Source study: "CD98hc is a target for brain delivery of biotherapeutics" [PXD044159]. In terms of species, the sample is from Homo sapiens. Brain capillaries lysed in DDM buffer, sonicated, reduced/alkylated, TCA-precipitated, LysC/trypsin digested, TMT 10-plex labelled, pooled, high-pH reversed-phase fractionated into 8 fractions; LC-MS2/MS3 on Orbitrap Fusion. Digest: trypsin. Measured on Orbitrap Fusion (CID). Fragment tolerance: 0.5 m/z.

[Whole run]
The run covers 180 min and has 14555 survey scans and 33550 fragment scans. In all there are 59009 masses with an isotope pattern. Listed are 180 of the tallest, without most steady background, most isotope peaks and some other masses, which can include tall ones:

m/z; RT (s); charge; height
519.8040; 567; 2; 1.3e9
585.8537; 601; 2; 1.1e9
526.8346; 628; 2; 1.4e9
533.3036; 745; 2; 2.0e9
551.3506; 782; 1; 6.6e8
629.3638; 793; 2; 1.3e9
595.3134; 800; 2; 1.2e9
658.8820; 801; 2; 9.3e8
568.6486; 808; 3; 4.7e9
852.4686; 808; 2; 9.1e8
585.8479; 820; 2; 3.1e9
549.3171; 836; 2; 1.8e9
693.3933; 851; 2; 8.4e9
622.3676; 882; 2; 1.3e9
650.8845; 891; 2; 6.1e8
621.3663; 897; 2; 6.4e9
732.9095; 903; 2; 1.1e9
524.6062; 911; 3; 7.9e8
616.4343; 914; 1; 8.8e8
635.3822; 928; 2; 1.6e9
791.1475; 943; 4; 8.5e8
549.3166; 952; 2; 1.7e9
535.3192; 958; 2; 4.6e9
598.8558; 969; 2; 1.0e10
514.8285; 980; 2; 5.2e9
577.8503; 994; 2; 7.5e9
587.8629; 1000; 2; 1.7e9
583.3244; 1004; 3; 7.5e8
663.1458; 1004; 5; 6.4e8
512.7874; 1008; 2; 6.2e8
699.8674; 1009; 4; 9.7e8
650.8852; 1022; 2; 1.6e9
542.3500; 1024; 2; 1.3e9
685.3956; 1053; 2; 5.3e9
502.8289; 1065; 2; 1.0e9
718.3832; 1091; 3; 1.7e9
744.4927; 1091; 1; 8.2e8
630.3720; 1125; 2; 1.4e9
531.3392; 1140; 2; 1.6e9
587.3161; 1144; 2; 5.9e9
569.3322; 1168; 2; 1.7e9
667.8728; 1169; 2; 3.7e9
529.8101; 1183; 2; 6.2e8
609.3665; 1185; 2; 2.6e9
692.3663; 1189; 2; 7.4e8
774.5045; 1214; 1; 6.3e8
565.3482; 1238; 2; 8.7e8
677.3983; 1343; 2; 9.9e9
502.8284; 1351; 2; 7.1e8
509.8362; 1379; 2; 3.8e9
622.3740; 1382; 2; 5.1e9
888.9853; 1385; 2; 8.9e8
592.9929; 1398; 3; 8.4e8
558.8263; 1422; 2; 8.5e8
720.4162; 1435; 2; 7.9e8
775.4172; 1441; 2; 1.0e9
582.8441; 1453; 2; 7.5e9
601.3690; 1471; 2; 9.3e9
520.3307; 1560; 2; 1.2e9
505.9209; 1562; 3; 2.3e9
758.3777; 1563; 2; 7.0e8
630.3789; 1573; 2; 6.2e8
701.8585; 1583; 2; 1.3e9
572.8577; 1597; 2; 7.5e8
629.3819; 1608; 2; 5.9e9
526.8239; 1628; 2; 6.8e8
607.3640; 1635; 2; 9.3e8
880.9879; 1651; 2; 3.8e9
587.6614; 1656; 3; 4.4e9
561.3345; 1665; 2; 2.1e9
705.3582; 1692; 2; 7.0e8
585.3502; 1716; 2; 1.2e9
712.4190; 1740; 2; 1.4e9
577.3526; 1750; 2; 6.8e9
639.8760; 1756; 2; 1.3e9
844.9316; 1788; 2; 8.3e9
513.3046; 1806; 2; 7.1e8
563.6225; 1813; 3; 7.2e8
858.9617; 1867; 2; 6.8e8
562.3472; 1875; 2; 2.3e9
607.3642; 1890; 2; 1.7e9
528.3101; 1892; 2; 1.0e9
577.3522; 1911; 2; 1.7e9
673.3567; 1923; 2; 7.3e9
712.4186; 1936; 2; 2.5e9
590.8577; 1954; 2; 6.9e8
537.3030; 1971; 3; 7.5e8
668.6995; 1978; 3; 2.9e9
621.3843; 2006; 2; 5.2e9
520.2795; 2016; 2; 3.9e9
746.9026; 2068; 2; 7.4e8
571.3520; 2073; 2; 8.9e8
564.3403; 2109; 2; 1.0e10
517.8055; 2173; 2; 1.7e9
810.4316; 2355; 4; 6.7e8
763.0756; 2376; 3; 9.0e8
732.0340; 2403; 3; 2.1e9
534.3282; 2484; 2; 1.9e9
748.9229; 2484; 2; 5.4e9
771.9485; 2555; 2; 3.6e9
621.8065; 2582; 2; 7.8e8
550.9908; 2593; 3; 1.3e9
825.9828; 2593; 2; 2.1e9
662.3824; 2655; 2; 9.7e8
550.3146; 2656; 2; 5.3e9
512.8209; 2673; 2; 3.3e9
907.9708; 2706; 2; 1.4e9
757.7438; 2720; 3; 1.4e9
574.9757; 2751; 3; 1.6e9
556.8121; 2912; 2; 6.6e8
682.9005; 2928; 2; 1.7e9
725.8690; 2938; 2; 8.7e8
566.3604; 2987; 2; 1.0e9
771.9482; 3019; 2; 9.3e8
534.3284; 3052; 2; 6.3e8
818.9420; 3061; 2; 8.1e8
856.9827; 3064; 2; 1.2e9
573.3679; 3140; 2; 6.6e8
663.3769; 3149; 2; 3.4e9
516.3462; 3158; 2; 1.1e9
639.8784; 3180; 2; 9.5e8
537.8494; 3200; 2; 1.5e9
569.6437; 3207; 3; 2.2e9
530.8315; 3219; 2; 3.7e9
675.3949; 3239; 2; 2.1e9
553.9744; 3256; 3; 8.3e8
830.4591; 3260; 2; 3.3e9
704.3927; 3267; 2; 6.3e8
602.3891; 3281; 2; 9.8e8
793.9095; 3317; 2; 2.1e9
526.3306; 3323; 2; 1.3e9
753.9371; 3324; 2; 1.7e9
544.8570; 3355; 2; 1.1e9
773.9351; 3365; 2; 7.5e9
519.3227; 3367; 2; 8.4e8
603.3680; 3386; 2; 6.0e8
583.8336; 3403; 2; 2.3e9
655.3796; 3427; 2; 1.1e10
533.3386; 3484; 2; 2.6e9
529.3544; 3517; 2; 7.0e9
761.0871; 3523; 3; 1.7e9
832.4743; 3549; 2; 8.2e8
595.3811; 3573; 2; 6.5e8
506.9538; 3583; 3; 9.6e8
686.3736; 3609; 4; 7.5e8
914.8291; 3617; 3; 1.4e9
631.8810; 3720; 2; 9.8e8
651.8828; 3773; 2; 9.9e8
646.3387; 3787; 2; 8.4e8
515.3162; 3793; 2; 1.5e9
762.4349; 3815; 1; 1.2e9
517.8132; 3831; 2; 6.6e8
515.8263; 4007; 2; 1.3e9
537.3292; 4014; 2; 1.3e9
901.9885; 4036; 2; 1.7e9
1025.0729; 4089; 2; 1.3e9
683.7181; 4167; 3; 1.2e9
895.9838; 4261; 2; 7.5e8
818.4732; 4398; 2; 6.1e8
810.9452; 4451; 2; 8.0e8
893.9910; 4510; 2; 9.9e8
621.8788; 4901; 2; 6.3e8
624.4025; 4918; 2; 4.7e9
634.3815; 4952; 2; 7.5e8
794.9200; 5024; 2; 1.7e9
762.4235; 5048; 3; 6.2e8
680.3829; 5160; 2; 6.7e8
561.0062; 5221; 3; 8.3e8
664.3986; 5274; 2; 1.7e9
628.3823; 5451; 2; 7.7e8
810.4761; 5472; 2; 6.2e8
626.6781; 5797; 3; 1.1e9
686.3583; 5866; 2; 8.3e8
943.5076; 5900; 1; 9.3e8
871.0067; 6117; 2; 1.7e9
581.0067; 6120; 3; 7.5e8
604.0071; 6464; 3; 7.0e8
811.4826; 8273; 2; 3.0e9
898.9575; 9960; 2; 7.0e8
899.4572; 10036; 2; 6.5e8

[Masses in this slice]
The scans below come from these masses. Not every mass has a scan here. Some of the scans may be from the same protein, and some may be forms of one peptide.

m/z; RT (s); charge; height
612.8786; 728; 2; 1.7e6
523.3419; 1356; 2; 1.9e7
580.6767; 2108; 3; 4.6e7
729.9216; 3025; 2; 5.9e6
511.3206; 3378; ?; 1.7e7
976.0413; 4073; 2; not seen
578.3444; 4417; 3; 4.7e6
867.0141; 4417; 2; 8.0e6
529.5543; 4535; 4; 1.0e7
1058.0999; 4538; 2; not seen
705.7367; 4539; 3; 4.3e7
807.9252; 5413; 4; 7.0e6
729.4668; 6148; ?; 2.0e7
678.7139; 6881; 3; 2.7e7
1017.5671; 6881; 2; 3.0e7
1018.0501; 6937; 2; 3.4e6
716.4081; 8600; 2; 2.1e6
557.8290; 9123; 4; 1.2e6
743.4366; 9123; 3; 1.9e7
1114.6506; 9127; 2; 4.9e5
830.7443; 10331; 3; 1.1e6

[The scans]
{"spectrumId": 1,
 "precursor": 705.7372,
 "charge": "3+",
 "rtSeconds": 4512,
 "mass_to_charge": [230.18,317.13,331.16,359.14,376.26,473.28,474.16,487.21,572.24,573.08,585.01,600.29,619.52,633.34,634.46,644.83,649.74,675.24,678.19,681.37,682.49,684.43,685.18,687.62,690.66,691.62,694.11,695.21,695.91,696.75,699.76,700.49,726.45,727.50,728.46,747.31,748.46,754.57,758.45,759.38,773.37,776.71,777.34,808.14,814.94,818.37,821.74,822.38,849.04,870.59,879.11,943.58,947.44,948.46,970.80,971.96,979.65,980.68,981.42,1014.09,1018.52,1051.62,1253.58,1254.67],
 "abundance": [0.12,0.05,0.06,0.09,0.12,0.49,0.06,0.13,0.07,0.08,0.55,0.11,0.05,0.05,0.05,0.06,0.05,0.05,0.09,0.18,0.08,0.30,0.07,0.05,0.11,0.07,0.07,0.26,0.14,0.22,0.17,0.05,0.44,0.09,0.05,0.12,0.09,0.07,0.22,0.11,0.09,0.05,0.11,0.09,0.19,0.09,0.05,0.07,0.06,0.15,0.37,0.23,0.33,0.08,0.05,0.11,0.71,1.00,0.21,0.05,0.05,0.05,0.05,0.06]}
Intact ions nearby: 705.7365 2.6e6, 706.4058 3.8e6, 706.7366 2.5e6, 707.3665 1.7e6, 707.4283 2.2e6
Assignment: (+229.16)-EQLFAEASGARPGVPK(+229.16)
Match confidence: almost certain, 99%
Alternative assignments: none close
From: von Willebrand factor A domain-containing protein 1 (VWA1, Q6PCB0)
Matched peaks: y1 (376.26), y2 (473.28), y5 (726.45), y10^2 (585.01), y13^2 (758.45), y14^2 (814.94), y15^2 (879.11), b1 (359.14), b2 (487.21), b3 (600.29), b4 (747.31), b5 (818.37), b6 (947.44), b7 (1018.52), b11^2 (695.21), b14^2 (822.38), b15^2 (870.59), a1 (331.16), precursor-H2O^3 (699.76), y2+i (474.16), y5+i (727.50), b6+i (948.46)

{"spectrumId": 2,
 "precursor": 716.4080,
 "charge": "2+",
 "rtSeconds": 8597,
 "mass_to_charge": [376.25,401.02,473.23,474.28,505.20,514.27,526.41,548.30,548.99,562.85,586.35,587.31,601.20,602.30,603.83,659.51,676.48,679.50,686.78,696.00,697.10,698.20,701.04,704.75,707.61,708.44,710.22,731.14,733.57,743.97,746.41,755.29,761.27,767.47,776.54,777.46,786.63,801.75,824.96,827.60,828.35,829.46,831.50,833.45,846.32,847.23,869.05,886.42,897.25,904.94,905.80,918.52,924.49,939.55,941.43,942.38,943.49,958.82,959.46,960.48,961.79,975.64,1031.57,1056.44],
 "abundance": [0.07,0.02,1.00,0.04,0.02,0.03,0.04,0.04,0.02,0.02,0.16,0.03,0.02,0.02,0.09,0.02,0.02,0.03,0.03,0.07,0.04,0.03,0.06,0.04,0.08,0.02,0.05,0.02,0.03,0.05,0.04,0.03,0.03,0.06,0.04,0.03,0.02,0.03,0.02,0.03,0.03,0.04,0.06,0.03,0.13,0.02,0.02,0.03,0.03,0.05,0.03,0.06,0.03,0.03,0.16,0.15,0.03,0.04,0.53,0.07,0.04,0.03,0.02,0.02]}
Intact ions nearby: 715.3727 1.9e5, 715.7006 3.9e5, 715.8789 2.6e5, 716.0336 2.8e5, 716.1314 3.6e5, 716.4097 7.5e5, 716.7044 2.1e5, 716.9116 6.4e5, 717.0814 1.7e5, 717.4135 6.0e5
Assignment: DLTALSNMLPK(+229.16)
Match confidence: almost certain, 99%
Alternative assignments: none close
From: Aminopeptidase N (ANPEP, P15144)
Matched peaks: y1 (376.25), y2 (473.23), y3 (586.35), y5 (831.50), y6 (918.52), y7 (1031.57), b5 (514.27), b6 (601.20), b8 (846.32), b9 (959.46), b10 (1056.44), b8-H2O (828.35), b9-H2O (941.43), y2+i (474.28), y3+i (587.31), b8+i (847.23), b9+i (960.48)

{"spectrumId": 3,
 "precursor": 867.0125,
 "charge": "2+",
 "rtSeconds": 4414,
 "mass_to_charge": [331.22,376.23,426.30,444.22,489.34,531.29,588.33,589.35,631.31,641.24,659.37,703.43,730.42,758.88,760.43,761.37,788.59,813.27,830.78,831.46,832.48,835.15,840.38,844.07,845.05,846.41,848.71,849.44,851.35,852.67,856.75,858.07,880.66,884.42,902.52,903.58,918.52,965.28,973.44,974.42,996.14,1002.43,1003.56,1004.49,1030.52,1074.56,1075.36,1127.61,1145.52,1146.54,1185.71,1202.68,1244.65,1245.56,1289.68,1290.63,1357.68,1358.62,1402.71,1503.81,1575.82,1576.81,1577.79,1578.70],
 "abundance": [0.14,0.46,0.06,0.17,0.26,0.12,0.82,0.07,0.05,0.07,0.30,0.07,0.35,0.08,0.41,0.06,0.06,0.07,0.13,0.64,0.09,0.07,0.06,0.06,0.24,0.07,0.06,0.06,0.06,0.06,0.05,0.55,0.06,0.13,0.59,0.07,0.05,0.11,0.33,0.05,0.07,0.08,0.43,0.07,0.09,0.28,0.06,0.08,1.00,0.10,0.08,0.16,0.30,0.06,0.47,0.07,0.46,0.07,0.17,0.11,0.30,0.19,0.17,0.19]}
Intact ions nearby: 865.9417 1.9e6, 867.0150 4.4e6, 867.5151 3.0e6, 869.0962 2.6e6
Assignment: (+229.16)-TISQATAAGDVIK(+229.16)
Match confidence: almost certain, 99%
Alternative assignments: none close
From: Cytochrome b-c1 complex subunit 2, mitochondrial (UQCRC2, P22695)
Matched peaks: y1 (376.23), y2 (489.34), y3 (588.33), y4 (703.43), y5 (760.43), y6 (831.46), y7 (902.52), y8 (1003.56), y9 (1074.56), y10 (1202.68), y11 (1289.68), y12 (1402.71), b1 (331.22), b2 (444.22), b3 (531.29), b4 (659.37), b5 (730.42), b8 (973.44), b9 (1030.52), b10 (1145.52), b11 (1244.65), b12 (1357.68), y10-NH3 (1185.71), b2-H2O (426.30), b4-H2O (641.24), b7-H2O (884.42), b10-H2O (1127.61), a4 (631.31), precursor-H2O^2 (858.07), y3+i (589.35), y5+i (761.37), y6+i (832.48), y7+i (903.58), b8+i (974.42), y8+i (1004.49), y9+i (1075.36), b10+i (1146.54), b11+i (1245.56), y11+i (1290.63), b12+i (1358.62)

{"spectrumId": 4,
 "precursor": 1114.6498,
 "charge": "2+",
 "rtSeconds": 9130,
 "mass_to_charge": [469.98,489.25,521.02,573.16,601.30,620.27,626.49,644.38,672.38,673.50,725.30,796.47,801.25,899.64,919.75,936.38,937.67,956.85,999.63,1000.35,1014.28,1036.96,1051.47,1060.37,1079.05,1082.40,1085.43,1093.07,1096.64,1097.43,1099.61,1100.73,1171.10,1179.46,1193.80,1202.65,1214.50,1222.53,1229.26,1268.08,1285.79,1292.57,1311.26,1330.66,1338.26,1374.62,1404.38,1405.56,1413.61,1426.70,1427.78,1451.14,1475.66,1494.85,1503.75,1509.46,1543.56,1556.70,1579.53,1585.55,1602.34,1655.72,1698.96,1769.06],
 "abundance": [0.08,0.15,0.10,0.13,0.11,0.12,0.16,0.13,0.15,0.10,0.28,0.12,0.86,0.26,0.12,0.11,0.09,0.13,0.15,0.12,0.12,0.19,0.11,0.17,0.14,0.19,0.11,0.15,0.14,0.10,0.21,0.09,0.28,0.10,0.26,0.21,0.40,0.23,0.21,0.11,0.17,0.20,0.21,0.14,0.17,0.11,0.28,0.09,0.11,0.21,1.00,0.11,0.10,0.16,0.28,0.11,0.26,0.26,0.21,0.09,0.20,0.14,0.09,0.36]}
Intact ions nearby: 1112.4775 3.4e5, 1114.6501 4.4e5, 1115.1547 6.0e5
Assignment: (+229.16)-TELVEPTEYLVVHLK(+229.16)
Match confidence: almost certain, 99%
Alternative assignments: none close
From: Aminopeptidase N (ANPEP, P15144)
Matched peaks: y2 (489.25), y3 (626.49), y4 (725.30), y6 (937.67), y9 (1330.66), y10 (1427.78), y11 (1556.70), y12 (1655.72), y13 (1769.06), b3 (573.16), b4 (672.38), b5 (801.25), b11 (1503.75), a4 (644.38)

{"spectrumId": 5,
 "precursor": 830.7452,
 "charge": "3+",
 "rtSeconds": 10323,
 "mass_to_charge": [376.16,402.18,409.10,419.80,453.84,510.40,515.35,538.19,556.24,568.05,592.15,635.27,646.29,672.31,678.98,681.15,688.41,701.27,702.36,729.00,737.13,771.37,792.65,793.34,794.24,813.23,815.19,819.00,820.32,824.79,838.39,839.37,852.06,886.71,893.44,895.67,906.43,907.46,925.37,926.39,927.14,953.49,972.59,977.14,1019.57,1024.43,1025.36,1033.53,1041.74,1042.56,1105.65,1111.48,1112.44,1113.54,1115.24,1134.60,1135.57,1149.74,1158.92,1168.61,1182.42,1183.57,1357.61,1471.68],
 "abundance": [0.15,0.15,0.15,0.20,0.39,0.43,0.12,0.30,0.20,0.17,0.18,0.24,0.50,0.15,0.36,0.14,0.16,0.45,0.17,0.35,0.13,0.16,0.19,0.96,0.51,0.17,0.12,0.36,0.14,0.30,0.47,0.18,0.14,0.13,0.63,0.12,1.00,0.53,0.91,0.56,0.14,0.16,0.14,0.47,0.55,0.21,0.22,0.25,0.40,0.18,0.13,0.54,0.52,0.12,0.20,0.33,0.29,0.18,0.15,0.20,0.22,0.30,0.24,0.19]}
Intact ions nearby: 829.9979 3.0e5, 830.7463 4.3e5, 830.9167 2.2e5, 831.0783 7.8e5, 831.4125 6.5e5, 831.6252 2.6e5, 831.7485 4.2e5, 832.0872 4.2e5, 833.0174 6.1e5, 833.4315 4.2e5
Assignment: (+229.16)-GDLMFLLDSSASVSHYEFSR
Match confidence: almost certain, 99%
Alternative assignments: none close
From: von Willebrand factor A domain-containing protein 1 (VWA1, Q6PCB0)
Matched peaks: y3 (409.10), y4 (538.19), y5 (701.27), y6 (838.39), y6^2 (419.80), y7 (925.37), y8 (1024.43), y9 (1111.48), y9^2 (556.24), y10 (1182.42), y10^2 (592.15), y11^2 (635.27), y12^2 (678.98), y13 (1471.68), b2 (402.18), b3 (515.35), b4 (646.29), b5 (793.34), b6 (906.43), b7 (1019.57), b8 (1134.60), b15^2 (895.67), b16^2 (977.14), b17^2 (1041.74), b18^2 (1115.24), b19^2 (1158.92), y6-H2O (820.32), b19-H2O^2 (1149.74), precursor-H2O^3 (824.79), y5+i (702.36), b5+i (794.24), y6+i (839.37), b6+i (907.46), y7+i (926.39), b8+i (1135.57)

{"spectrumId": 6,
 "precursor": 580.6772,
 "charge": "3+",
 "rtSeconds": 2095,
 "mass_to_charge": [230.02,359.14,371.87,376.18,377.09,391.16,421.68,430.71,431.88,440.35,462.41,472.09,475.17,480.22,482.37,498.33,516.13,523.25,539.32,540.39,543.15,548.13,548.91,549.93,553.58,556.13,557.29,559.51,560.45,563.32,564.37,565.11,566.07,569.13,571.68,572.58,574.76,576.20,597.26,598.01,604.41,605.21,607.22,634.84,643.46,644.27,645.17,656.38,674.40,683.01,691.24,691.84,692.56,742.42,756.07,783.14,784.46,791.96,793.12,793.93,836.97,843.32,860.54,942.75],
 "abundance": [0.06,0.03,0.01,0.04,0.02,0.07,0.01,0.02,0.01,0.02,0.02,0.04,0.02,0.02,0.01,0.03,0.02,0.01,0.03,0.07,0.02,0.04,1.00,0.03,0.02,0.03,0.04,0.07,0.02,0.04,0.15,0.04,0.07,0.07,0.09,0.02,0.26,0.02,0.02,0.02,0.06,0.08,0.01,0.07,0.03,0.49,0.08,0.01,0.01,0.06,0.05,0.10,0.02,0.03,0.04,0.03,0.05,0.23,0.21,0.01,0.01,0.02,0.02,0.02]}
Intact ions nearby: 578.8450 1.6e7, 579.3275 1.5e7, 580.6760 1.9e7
Assignment: (+229.16)-ELGDHVTNLRK(+229.16)
Match confidence: almost certain, 99%
Alternative assignments: none close
From: Ferritin heavy chain (FTH1, P02794)
Matched peaks: y1 (376.18), y5 (860.54), y5^2 (430.71), y7^2 (548.91), y9^2 (634.84), y10^2 (691.84), b2 (472.09), b4 (644.27), b5^2 (391.16), b8^2 (548.13), y4-NH3 (742.42), precursor-H2O^3 (574.76)

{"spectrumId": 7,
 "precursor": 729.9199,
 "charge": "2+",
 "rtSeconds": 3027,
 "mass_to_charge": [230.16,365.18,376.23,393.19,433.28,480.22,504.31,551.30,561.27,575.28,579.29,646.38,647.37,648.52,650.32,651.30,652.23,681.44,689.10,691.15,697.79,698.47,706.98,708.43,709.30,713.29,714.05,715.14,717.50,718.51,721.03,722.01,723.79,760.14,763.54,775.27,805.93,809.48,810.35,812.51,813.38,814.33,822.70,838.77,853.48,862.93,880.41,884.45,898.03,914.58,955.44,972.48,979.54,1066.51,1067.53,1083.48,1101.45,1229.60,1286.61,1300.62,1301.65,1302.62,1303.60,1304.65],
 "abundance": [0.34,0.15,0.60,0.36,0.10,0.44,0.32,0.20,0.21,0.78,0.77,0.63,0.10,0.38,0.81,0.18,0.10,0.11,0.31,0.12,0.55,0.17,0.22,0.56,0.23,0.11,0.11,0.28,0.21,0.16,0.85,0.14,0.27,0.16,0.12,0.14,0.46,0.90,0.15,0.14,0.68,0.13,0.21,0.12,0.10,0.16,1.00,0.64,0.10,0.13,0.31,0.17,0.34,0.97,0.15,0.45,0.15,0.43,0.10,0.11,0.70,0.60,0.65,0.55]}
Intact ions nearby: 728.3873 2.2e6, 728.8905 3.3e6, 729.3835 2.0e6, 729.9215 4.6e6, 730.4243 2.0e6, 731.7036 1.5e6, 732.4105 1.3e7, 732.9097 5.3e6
Assignment: (+229.16)-YSVAYAAQK(+229.16)
Match confidence: almost certain, 99%
Alternative assignments: none close
From: ATP-binding cassette sub-family C member 9 (ABCC9, O60706)
Matched peaks: y1 (376.23), y2 (504.31), y3 (575.28), y4 (646.38), y5 (809.48), y6 (880.41), y7 (979.54), y8 (1066.51), b1 (393.19), b2 (480.22), b3 (579.29), b4 (650.32), b5 (813.38), b6 (884.45), b7 (955.44), b8 (1083.48), b3-H2O (561.27), a1 (365.18), a3 (551.30), precursor-H2O^2 (721.03), y4+i (647.37), b4+i (651.30), y5+i (810.35), b5+i (814.33), y8+i (1067.53)

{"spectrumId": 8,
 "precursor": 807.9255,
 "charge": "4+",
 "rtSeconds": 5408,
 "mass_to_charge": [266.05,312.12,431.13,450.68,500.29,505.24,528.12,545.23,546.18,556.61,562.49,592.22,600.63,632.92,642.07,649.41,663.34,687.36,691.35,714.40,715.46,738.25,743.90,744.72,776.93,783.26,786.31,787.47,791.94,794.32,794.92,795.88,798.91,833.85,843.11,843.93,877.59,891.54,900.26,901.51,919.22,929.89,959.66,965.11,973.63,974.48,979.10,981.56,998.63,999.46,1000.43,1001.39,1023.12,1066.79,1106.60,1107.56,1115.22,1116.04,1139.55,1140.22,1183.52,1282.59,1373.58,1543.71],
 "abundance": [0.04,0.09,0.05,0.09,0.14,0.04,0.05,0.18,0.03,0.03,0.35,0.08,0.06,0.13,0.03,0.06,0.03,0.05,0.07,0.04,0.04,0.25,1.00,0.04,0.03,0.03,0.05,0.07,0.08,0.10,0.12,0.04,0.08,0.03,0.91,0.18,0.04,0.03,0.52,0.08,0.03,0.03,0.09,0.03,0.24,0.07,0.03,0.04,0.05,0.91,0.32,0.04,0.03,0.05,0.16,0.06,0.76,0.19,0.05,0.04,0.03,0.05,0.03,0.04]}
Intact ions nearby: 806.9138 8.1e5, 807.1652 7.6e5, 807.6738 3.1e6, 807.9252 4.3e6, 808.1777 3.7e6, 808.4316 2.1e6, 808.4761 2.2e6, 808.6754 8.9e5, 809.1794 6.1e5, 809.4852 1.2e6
Assignment: (+229.16)-LNEQEGVPSVFNPPPSRPLQVNTADHR at M+1
Match confidence: highly likely, 90%
Alternative assignments: none close
From: FAS-associated factor 2 (FAF2, Q96CS3)
Matched peaks: y2 (312.12), y14^2 (794.92), y15^2 (843.11), y15^3 (562.49), y17^2 (973.63), y17^3 (649.41), y18^2 (1023.12), y19^2 (1066.79), y20^2 (1115.22), y20^3 (743.90), b4 (714.40), b6^2 (450.68), b7 (999.46), b7^2 (500.29), b9 (1183.52), b9^2 (592.22), b10 (1282.59), b12 (1543.71), b7-H2O (981.56), y16^2 or b6 (900.26), b7+i (1000.43)

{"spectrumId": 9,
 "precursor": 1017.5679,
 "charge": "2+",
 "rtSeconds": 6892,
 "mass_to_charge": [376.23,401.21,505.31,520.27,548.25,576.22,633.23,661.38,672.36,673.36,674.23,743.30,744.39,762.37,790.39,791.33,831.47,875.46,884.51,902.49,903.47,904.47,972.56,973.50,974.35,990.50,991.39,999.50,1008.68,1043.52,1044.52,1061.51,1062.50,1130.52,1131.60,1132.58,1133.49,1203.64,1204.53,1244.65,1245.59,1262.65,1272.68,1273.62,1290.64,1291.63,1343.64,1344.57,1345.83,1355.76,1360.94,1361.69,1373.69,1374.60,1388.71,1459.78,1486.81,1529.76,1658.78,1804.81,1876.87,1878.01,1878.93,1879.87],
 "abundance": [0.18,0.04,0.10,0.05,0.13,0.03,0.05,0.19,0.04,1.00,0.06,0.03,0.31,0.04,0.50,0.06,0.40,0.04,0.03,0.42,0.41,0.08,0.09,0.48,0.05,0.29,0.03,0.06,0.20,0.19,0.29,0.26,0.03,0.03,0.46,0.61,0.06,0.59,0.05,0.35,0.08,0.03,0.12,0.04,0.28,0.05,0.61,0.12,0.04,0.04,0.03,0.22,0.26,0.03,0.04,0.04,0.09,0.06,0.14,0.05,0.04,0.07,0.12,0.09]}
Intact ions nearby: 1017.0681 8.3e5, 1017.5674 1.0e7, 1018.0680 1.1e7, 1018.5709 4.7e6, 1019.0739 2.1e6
Assignment: (+229.16)-GNFLELSAAASAPAEK(+229.16)
Match confidence: almost certain, 99%
Alternative assignments: none close
From: von Willebrand factor A domain-containing protein 1 (VWA1, Q6PCB0)
Matched peaks: y1 (376.23), y2 (505.31), y3 (576.22), y4 (673.36), y5 (744.39), y6 (831.47), y7 (902.49), y8 (973.50), y9 (1044.52), y10 (1131.60), y11 (1244.65), y12 (1373.69), y13 (1486.81), b2 (401.21), b3 (548.25), b4 (661.38), b5 (790.39), b7 (990.50), b8 (1061.51), b9 (1132.58), b10 (1203.64), b11 (1290.64), b12 (1361.69), b14 (1529.76), b15 (1658.78), y7-H2O (884.51), y12-H2O (1355.76), b7-H2O (972.56), b8-H2O (1043.52), b11-H2O (1272.68), b12-H2O (1343.64), a3 (520.27), a4 (633.23), a5 (762.37), a6 (875.46), a11 (1262.65), precursor-H2O^2 (1008.68), y4+i (674.23), b5+i (791.33), y8+i (974.35), b7+i (991.39), b8+i (1062.50), b9+i (1133.49), b10+i (1204.53), y11+i (1245.59), b11+i (1291.63), b12-H2O+i (1344.57), y12+i (1374.60)

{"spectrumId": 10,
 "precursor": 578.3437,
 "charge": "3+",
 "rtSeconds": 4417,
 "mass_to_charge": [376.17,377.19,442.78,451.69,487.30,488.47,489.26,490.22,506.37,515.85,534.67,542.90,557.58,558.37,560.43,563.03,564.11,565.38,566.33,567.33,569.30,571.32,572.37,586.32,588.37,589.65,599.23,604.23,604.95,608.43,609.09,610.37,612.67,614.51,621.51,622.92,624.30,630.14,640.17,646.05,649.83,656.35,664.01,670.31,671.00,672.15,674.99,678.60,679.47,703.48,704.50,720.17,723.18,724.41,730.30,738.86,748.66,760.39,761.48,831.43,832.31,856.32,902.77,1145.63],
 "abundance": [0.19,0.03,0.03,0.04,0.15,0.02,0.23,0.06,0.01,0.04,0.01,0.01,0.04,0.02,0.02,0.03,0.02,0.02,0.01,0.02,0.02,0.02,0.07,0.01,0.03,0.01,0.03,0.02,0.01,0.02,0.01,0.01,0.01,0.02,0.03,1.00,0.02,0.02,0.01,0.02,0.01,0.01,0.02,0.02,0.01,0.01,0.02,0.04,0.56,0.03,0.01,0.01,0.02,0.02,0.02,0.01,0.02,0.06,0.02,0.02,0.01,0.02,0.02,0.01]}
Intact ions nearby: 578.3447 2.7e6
Same neutral mass as scan 3, in a different charge state and at about the same time. Shared peaks include that scan's y1, y2, y3, y4 and y5.
Assignment: (+229.16)-TISQATAAGDVIK(+229.16)
Match confidence: almost certain, 99%
Alternative assignments: none close
From: Cytochrome b-c1 complex subunit 2, mitochondrial (UQCRC2, P22695)
Matched peaks: y1 (376.17), y2 (489.26), y3 (588.37), y4 (703.48), y5 (760.39), b8^2 (487.30), b9^2 (515.85), b11^2 (622.92), b12^2 (679.47), y1+i (377.19), y2+i (490.22), y4+i (704.50), y5+i (761.48)

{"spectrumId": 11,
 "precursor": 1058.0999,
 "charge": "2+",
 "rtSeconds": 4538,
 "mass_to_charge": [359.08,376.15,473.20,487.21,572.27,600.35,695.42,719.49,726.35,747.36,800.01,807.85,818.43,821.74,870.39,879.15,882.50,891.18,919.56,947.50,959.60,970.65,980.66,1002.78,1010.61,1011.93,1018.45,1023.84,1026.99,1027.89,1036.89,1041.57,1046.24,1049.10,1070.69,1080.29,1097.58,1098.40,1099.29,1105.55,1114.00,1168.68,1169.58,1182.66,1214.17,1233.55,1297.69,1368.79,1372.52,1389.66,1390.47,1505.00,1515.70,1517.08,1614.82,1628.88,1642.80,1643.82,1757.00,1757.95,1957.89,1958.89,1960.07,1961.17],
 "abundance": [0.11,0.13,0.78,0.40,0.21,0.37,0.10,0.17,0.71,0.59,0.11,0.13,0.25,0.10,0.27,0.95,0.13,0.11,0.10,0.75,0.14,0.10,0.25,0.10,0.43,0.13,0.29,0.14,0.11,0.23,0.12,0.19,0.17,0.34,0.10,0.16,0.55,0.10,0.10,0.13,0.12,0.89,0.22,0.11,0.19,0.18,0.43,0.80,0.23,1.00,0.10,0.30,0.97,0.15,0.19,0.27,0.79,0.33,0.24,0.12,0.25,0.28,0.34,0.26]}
The same neutral mass as scan 1, in a different charge state and at about the same time. The peaks in common include that scan's b5, b6, b7, b11^2, y1, y2, y5 and y15^2.
Assignment: (+229.16)-EQLFAEASGARPGVPK(+229.16)
Match confidence: almost certain, 99%
Alternative assignments: none close
From: von Willebrand factor A domain-containing protein 1 (VWA1, Q6PCB0)
Matched peaks: y1 (376.15), y2 (473.20), y5 (726.35), y6 (882.50), y8 (1010.61), y9 (1097.58), y10 (1168.68), y11 (1297.69), y12 (1368.79), y13 (1515.70), y14 (1628.88), y15 (1757.00), y15^2 (879.15), b1 (359.08), b2 (487.21), b3 (600.35), b4 (747.36), b5 (818.43), b6 (947.50), b7 (1018.45), b8 (1105.55), b10 (1233.55), b11 (1389.66), b11^2 (695.42), b14 (1642.80), a14 (1614.82), a3 or y3 (572.27), precursor-H2O^2 (1049.10), y9+i (1098.40), y10+i (1169.58), b11+i (1390.47), b14+i (1643.82), y15+i (1757.95)

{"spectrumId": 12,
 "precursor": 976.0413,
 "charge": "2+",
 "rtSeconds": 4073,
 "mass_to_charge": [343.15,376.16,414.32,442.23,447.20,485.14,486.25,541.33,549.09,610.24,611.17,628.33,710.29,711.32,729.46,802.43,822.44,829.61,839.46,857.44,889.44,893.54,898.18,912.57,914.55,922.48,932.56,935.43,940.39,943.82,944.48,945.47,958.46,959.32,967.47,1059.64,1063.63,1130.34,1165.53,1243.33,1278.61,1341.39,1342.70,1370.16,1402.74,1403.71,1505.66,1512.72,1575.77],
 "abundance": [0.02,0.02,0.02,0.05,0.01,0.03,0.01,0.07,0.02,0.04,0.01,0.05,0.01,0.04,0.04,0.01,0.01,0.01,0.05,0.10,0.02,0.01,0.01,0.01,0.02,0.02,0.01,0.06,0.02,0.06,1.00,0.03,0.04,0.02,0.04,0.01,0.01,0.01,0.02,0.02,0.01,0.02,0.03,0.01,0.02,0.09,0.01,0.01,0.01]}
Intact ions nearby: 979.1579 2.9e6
Assignment: (+229.16)-M(+15.99)GDTHTGLALVYAK(+229.16)
Match confidence: highly likely, 90%
Alternative assignments: none close
From: von Willebrand factor A domain-containing protein 1 (VWA1, Q6PCB0)
Matched peaks: y1 (376.16), y2 (447.20), y3 (610.24), y5 (822.44), b3 (549.09), y3+i (611.17)

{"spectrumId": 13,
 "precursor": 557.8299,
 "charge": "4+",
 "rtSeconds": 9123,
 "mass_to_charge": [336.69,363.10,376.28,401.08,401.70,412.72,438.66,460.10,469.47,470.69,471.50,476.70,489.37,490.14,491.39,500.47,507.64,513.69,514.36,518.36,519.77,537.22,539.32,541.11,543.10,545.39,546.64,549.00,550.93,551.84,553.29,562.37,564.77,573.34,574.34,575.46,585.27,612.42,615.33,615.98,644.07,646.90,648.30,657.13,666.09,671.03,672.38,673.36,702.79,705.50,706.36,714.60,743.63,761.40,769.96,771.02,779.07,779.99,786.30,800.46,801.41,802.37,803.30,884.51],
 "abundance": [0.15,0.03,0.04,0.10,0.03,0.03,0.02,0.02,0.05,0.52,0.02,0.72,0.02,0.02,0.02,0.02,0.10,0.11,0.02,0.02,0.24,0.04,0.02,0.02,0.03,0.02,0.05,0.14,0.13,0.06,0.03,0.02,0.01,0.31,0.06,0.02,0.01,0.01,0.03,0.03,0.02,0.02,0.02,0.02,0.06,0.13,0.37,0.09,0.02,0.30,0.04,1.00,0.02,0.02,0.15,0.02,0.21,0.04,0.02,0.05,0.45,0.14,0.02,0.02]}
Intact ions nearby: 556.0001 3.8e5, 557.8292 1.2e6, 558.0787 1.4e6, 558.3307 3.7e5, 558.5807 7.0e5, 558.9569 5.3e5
The same neutral mass as scan 4, in a different charge state and at about the same time. Shared peaks include scan 4's b3, b4 and b5.
Assignment: (+229.16)-TELVEPTEYLVVHLK(+229.16)
Match confidence: almost certain, 99%
Alternative assignments: none close
From: Aminopeptidase N (ANPEP, P15144)
Matched peaks: y1 (376.28), y7^2 (550.93), y8^2 (615.33), y9^2 (666.09), y10^2 (714.60), y10^3 (476.70), y11^2 (779.07), y11^3 (519.77), b2 (460.10), b3 (573.34), b4 (672.38), b4^2 (336.69), b5 (801.41), y10-H2O^2 (705.50), y11-H2O^2 (769.96), b3+i (574.34), b4+i (673.36), b5+i (802.37)

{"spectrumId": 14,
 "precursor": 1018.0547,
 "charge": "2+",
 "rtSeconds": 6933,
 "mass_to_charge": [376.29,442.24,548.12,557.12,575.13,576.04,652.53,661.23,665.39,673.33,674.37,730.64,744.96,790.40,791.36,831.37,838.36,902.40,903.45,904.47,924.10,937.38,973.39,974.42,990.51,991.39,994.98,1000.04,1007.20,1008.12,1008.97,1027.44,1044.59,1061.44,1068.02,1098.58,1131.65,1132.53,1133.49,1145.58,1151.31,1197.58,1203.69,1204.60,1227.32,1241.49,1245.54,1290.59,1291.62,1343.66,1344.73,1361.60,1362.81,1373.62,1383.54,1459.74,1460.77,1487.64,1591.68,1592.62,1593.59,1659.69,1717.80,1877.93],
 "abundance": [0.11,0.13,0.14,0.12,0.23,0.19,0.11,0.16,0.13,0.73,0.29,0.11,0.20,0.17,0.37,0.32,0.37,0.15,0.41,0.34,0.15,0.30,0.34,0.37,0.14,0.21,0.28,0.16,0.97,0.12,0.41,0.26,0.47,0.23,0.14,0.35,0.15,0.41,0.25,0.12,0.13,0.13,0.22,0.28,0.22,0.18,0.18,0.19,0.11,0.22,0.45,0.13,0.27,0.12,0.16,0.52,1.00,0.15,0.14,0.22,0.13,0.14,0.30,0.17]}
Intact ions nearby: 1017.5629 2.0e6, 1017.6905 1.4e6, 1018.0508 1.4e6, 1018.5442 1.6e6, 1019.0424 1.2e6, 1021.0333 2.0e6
Assignment: no peptide assigned

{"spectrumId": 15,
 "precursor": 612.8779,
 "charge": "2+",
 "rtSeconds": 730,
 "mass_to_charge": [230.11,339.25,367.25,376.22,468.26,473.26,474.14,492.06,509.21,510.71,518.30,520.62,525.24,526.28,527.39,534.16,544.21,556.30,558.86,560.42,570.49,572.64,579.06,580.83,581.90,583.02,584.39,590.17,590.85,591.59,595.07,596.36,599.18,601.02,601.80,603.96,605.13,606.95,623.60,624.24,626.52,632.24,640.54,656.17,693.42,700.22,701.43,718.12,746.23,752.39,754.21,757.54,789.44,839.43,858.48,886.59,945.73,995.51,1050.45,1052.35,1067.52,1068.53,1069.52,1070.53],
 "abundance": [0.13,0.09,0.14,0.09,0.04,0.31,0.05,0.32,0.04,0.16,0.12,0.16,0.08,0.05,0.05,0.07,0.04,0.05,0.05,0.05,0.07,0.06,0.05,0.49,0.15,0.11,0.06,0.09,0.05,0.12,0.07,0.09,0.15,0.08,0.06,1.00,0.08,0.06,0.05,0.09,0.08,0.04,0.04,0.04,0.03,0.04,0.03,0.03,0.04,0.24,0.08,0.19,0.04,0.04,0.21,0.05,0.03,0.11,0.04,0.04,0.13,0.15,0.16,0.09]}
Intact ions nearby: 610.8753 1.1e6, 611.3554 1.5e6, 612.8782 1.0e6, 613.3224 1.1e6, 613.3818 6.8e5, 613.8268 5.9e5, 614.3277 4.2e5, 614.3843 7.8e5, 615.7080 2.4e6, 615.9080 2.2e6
Assignment: (+229.16)-HTGVQPK(+229.16)
Match confidence: almost certain, 99%
Alternative assignments: none close
From: ATP-binding cassette sub-family C member 9 (ABCC9, O60706)
Matched peaks: y1 (376.22), y2 (473.26), y5 (757.54), y6 (858.48), b1 (367.25), b2 (468.26), b3 (525.24), b4 (624.24), b5 (752.39), y3-NH3 (584.39), a1 (339.25), a4 (596.36), precursor-H2O^2 (603.96), y2+i (474.14)

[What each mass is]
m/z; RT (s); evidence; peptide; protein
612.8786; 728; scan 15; (+229.16)-HTGVQPK(+229.16); ABCC9
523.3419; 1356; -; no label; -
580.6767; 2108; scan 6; (+229.16)-ELGDHVTNLRK(+229.16); FTH1
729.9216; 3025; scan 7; (+229.16)-YSVAYAAQK(+229.16); ABCC9
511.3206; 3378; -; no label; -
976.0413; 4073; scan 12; (+229.16)-M(+15.99)GDTHTGLALVYAK(+229.16); VWA1
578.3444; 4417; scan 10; (+229.16)-TISQATAAGDVIK(+229.16); UQCRC2
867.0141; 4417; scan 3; (+229.16)-TISQATAAGDVIK(+229.16); UQCRC2
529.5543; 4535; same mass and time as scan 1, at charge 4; (+229.16)-EQLFAEASGARPGVPK(+229.16); VWA1
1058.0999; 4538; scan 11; (+229.16)-EQLFAEASGARPGVPK(+229.16); VWA1
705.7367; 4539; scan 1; (+229.16)-EQLFAEASGARPGVPK(+229.16); VWA1
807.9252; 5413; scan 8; (+229.16)-LNEQEGVPSVFNPPPSRPLQVNTADHR at M+1; FAF2
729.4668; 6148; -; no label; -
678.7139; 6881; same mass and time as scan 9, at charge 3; (+229.16)-GNFLELSAAASAPAEK(+229.16); VWA1
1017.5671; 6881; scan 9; (+229.16)-GNFLELSAAASAPAEK(+229.16); VWA1
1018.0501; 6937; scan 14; no label; -
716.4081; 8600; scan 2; DLTALSNMLPK(+229.16); ANPEP
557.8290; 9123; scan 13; (+229.16)-TELVEPTEYLVVHLK(+229.16); ANPEP
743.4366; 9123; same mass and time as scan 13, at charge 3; (+229.16)-TELVEPTEYLVVHLK(+229.16); ANPEP
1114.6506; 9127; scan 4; (+229.16)-TELVEPTEYLVVHLK(+229.16); ANPEP
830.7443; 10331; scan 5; (+229.16)-GDLMFLLDSSASVSHYEFSR; VWA1

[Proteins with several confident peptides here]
- Scans 1, 5, 9, 11 and 12: 4 peptides of von Willebrand factor A domain-containing protein 1 (VWA1, Q6PCB0). These scans cover residues 33-52, 108-137 and 173-188 of its 445 residues.
- Scans 2, 4 and 13: 2 peptides of Aminopeptidase N (ANPEP, P15144). These scans cover residues 153-167 and 242-252 of its 967 residues.
- Scans 7 and 15: 2 peptides of ATP-binding cassette sub-family C member 9 (ABCC9, O60706). These scans cover residues 634-640 and 750-758 of its 1549 residues.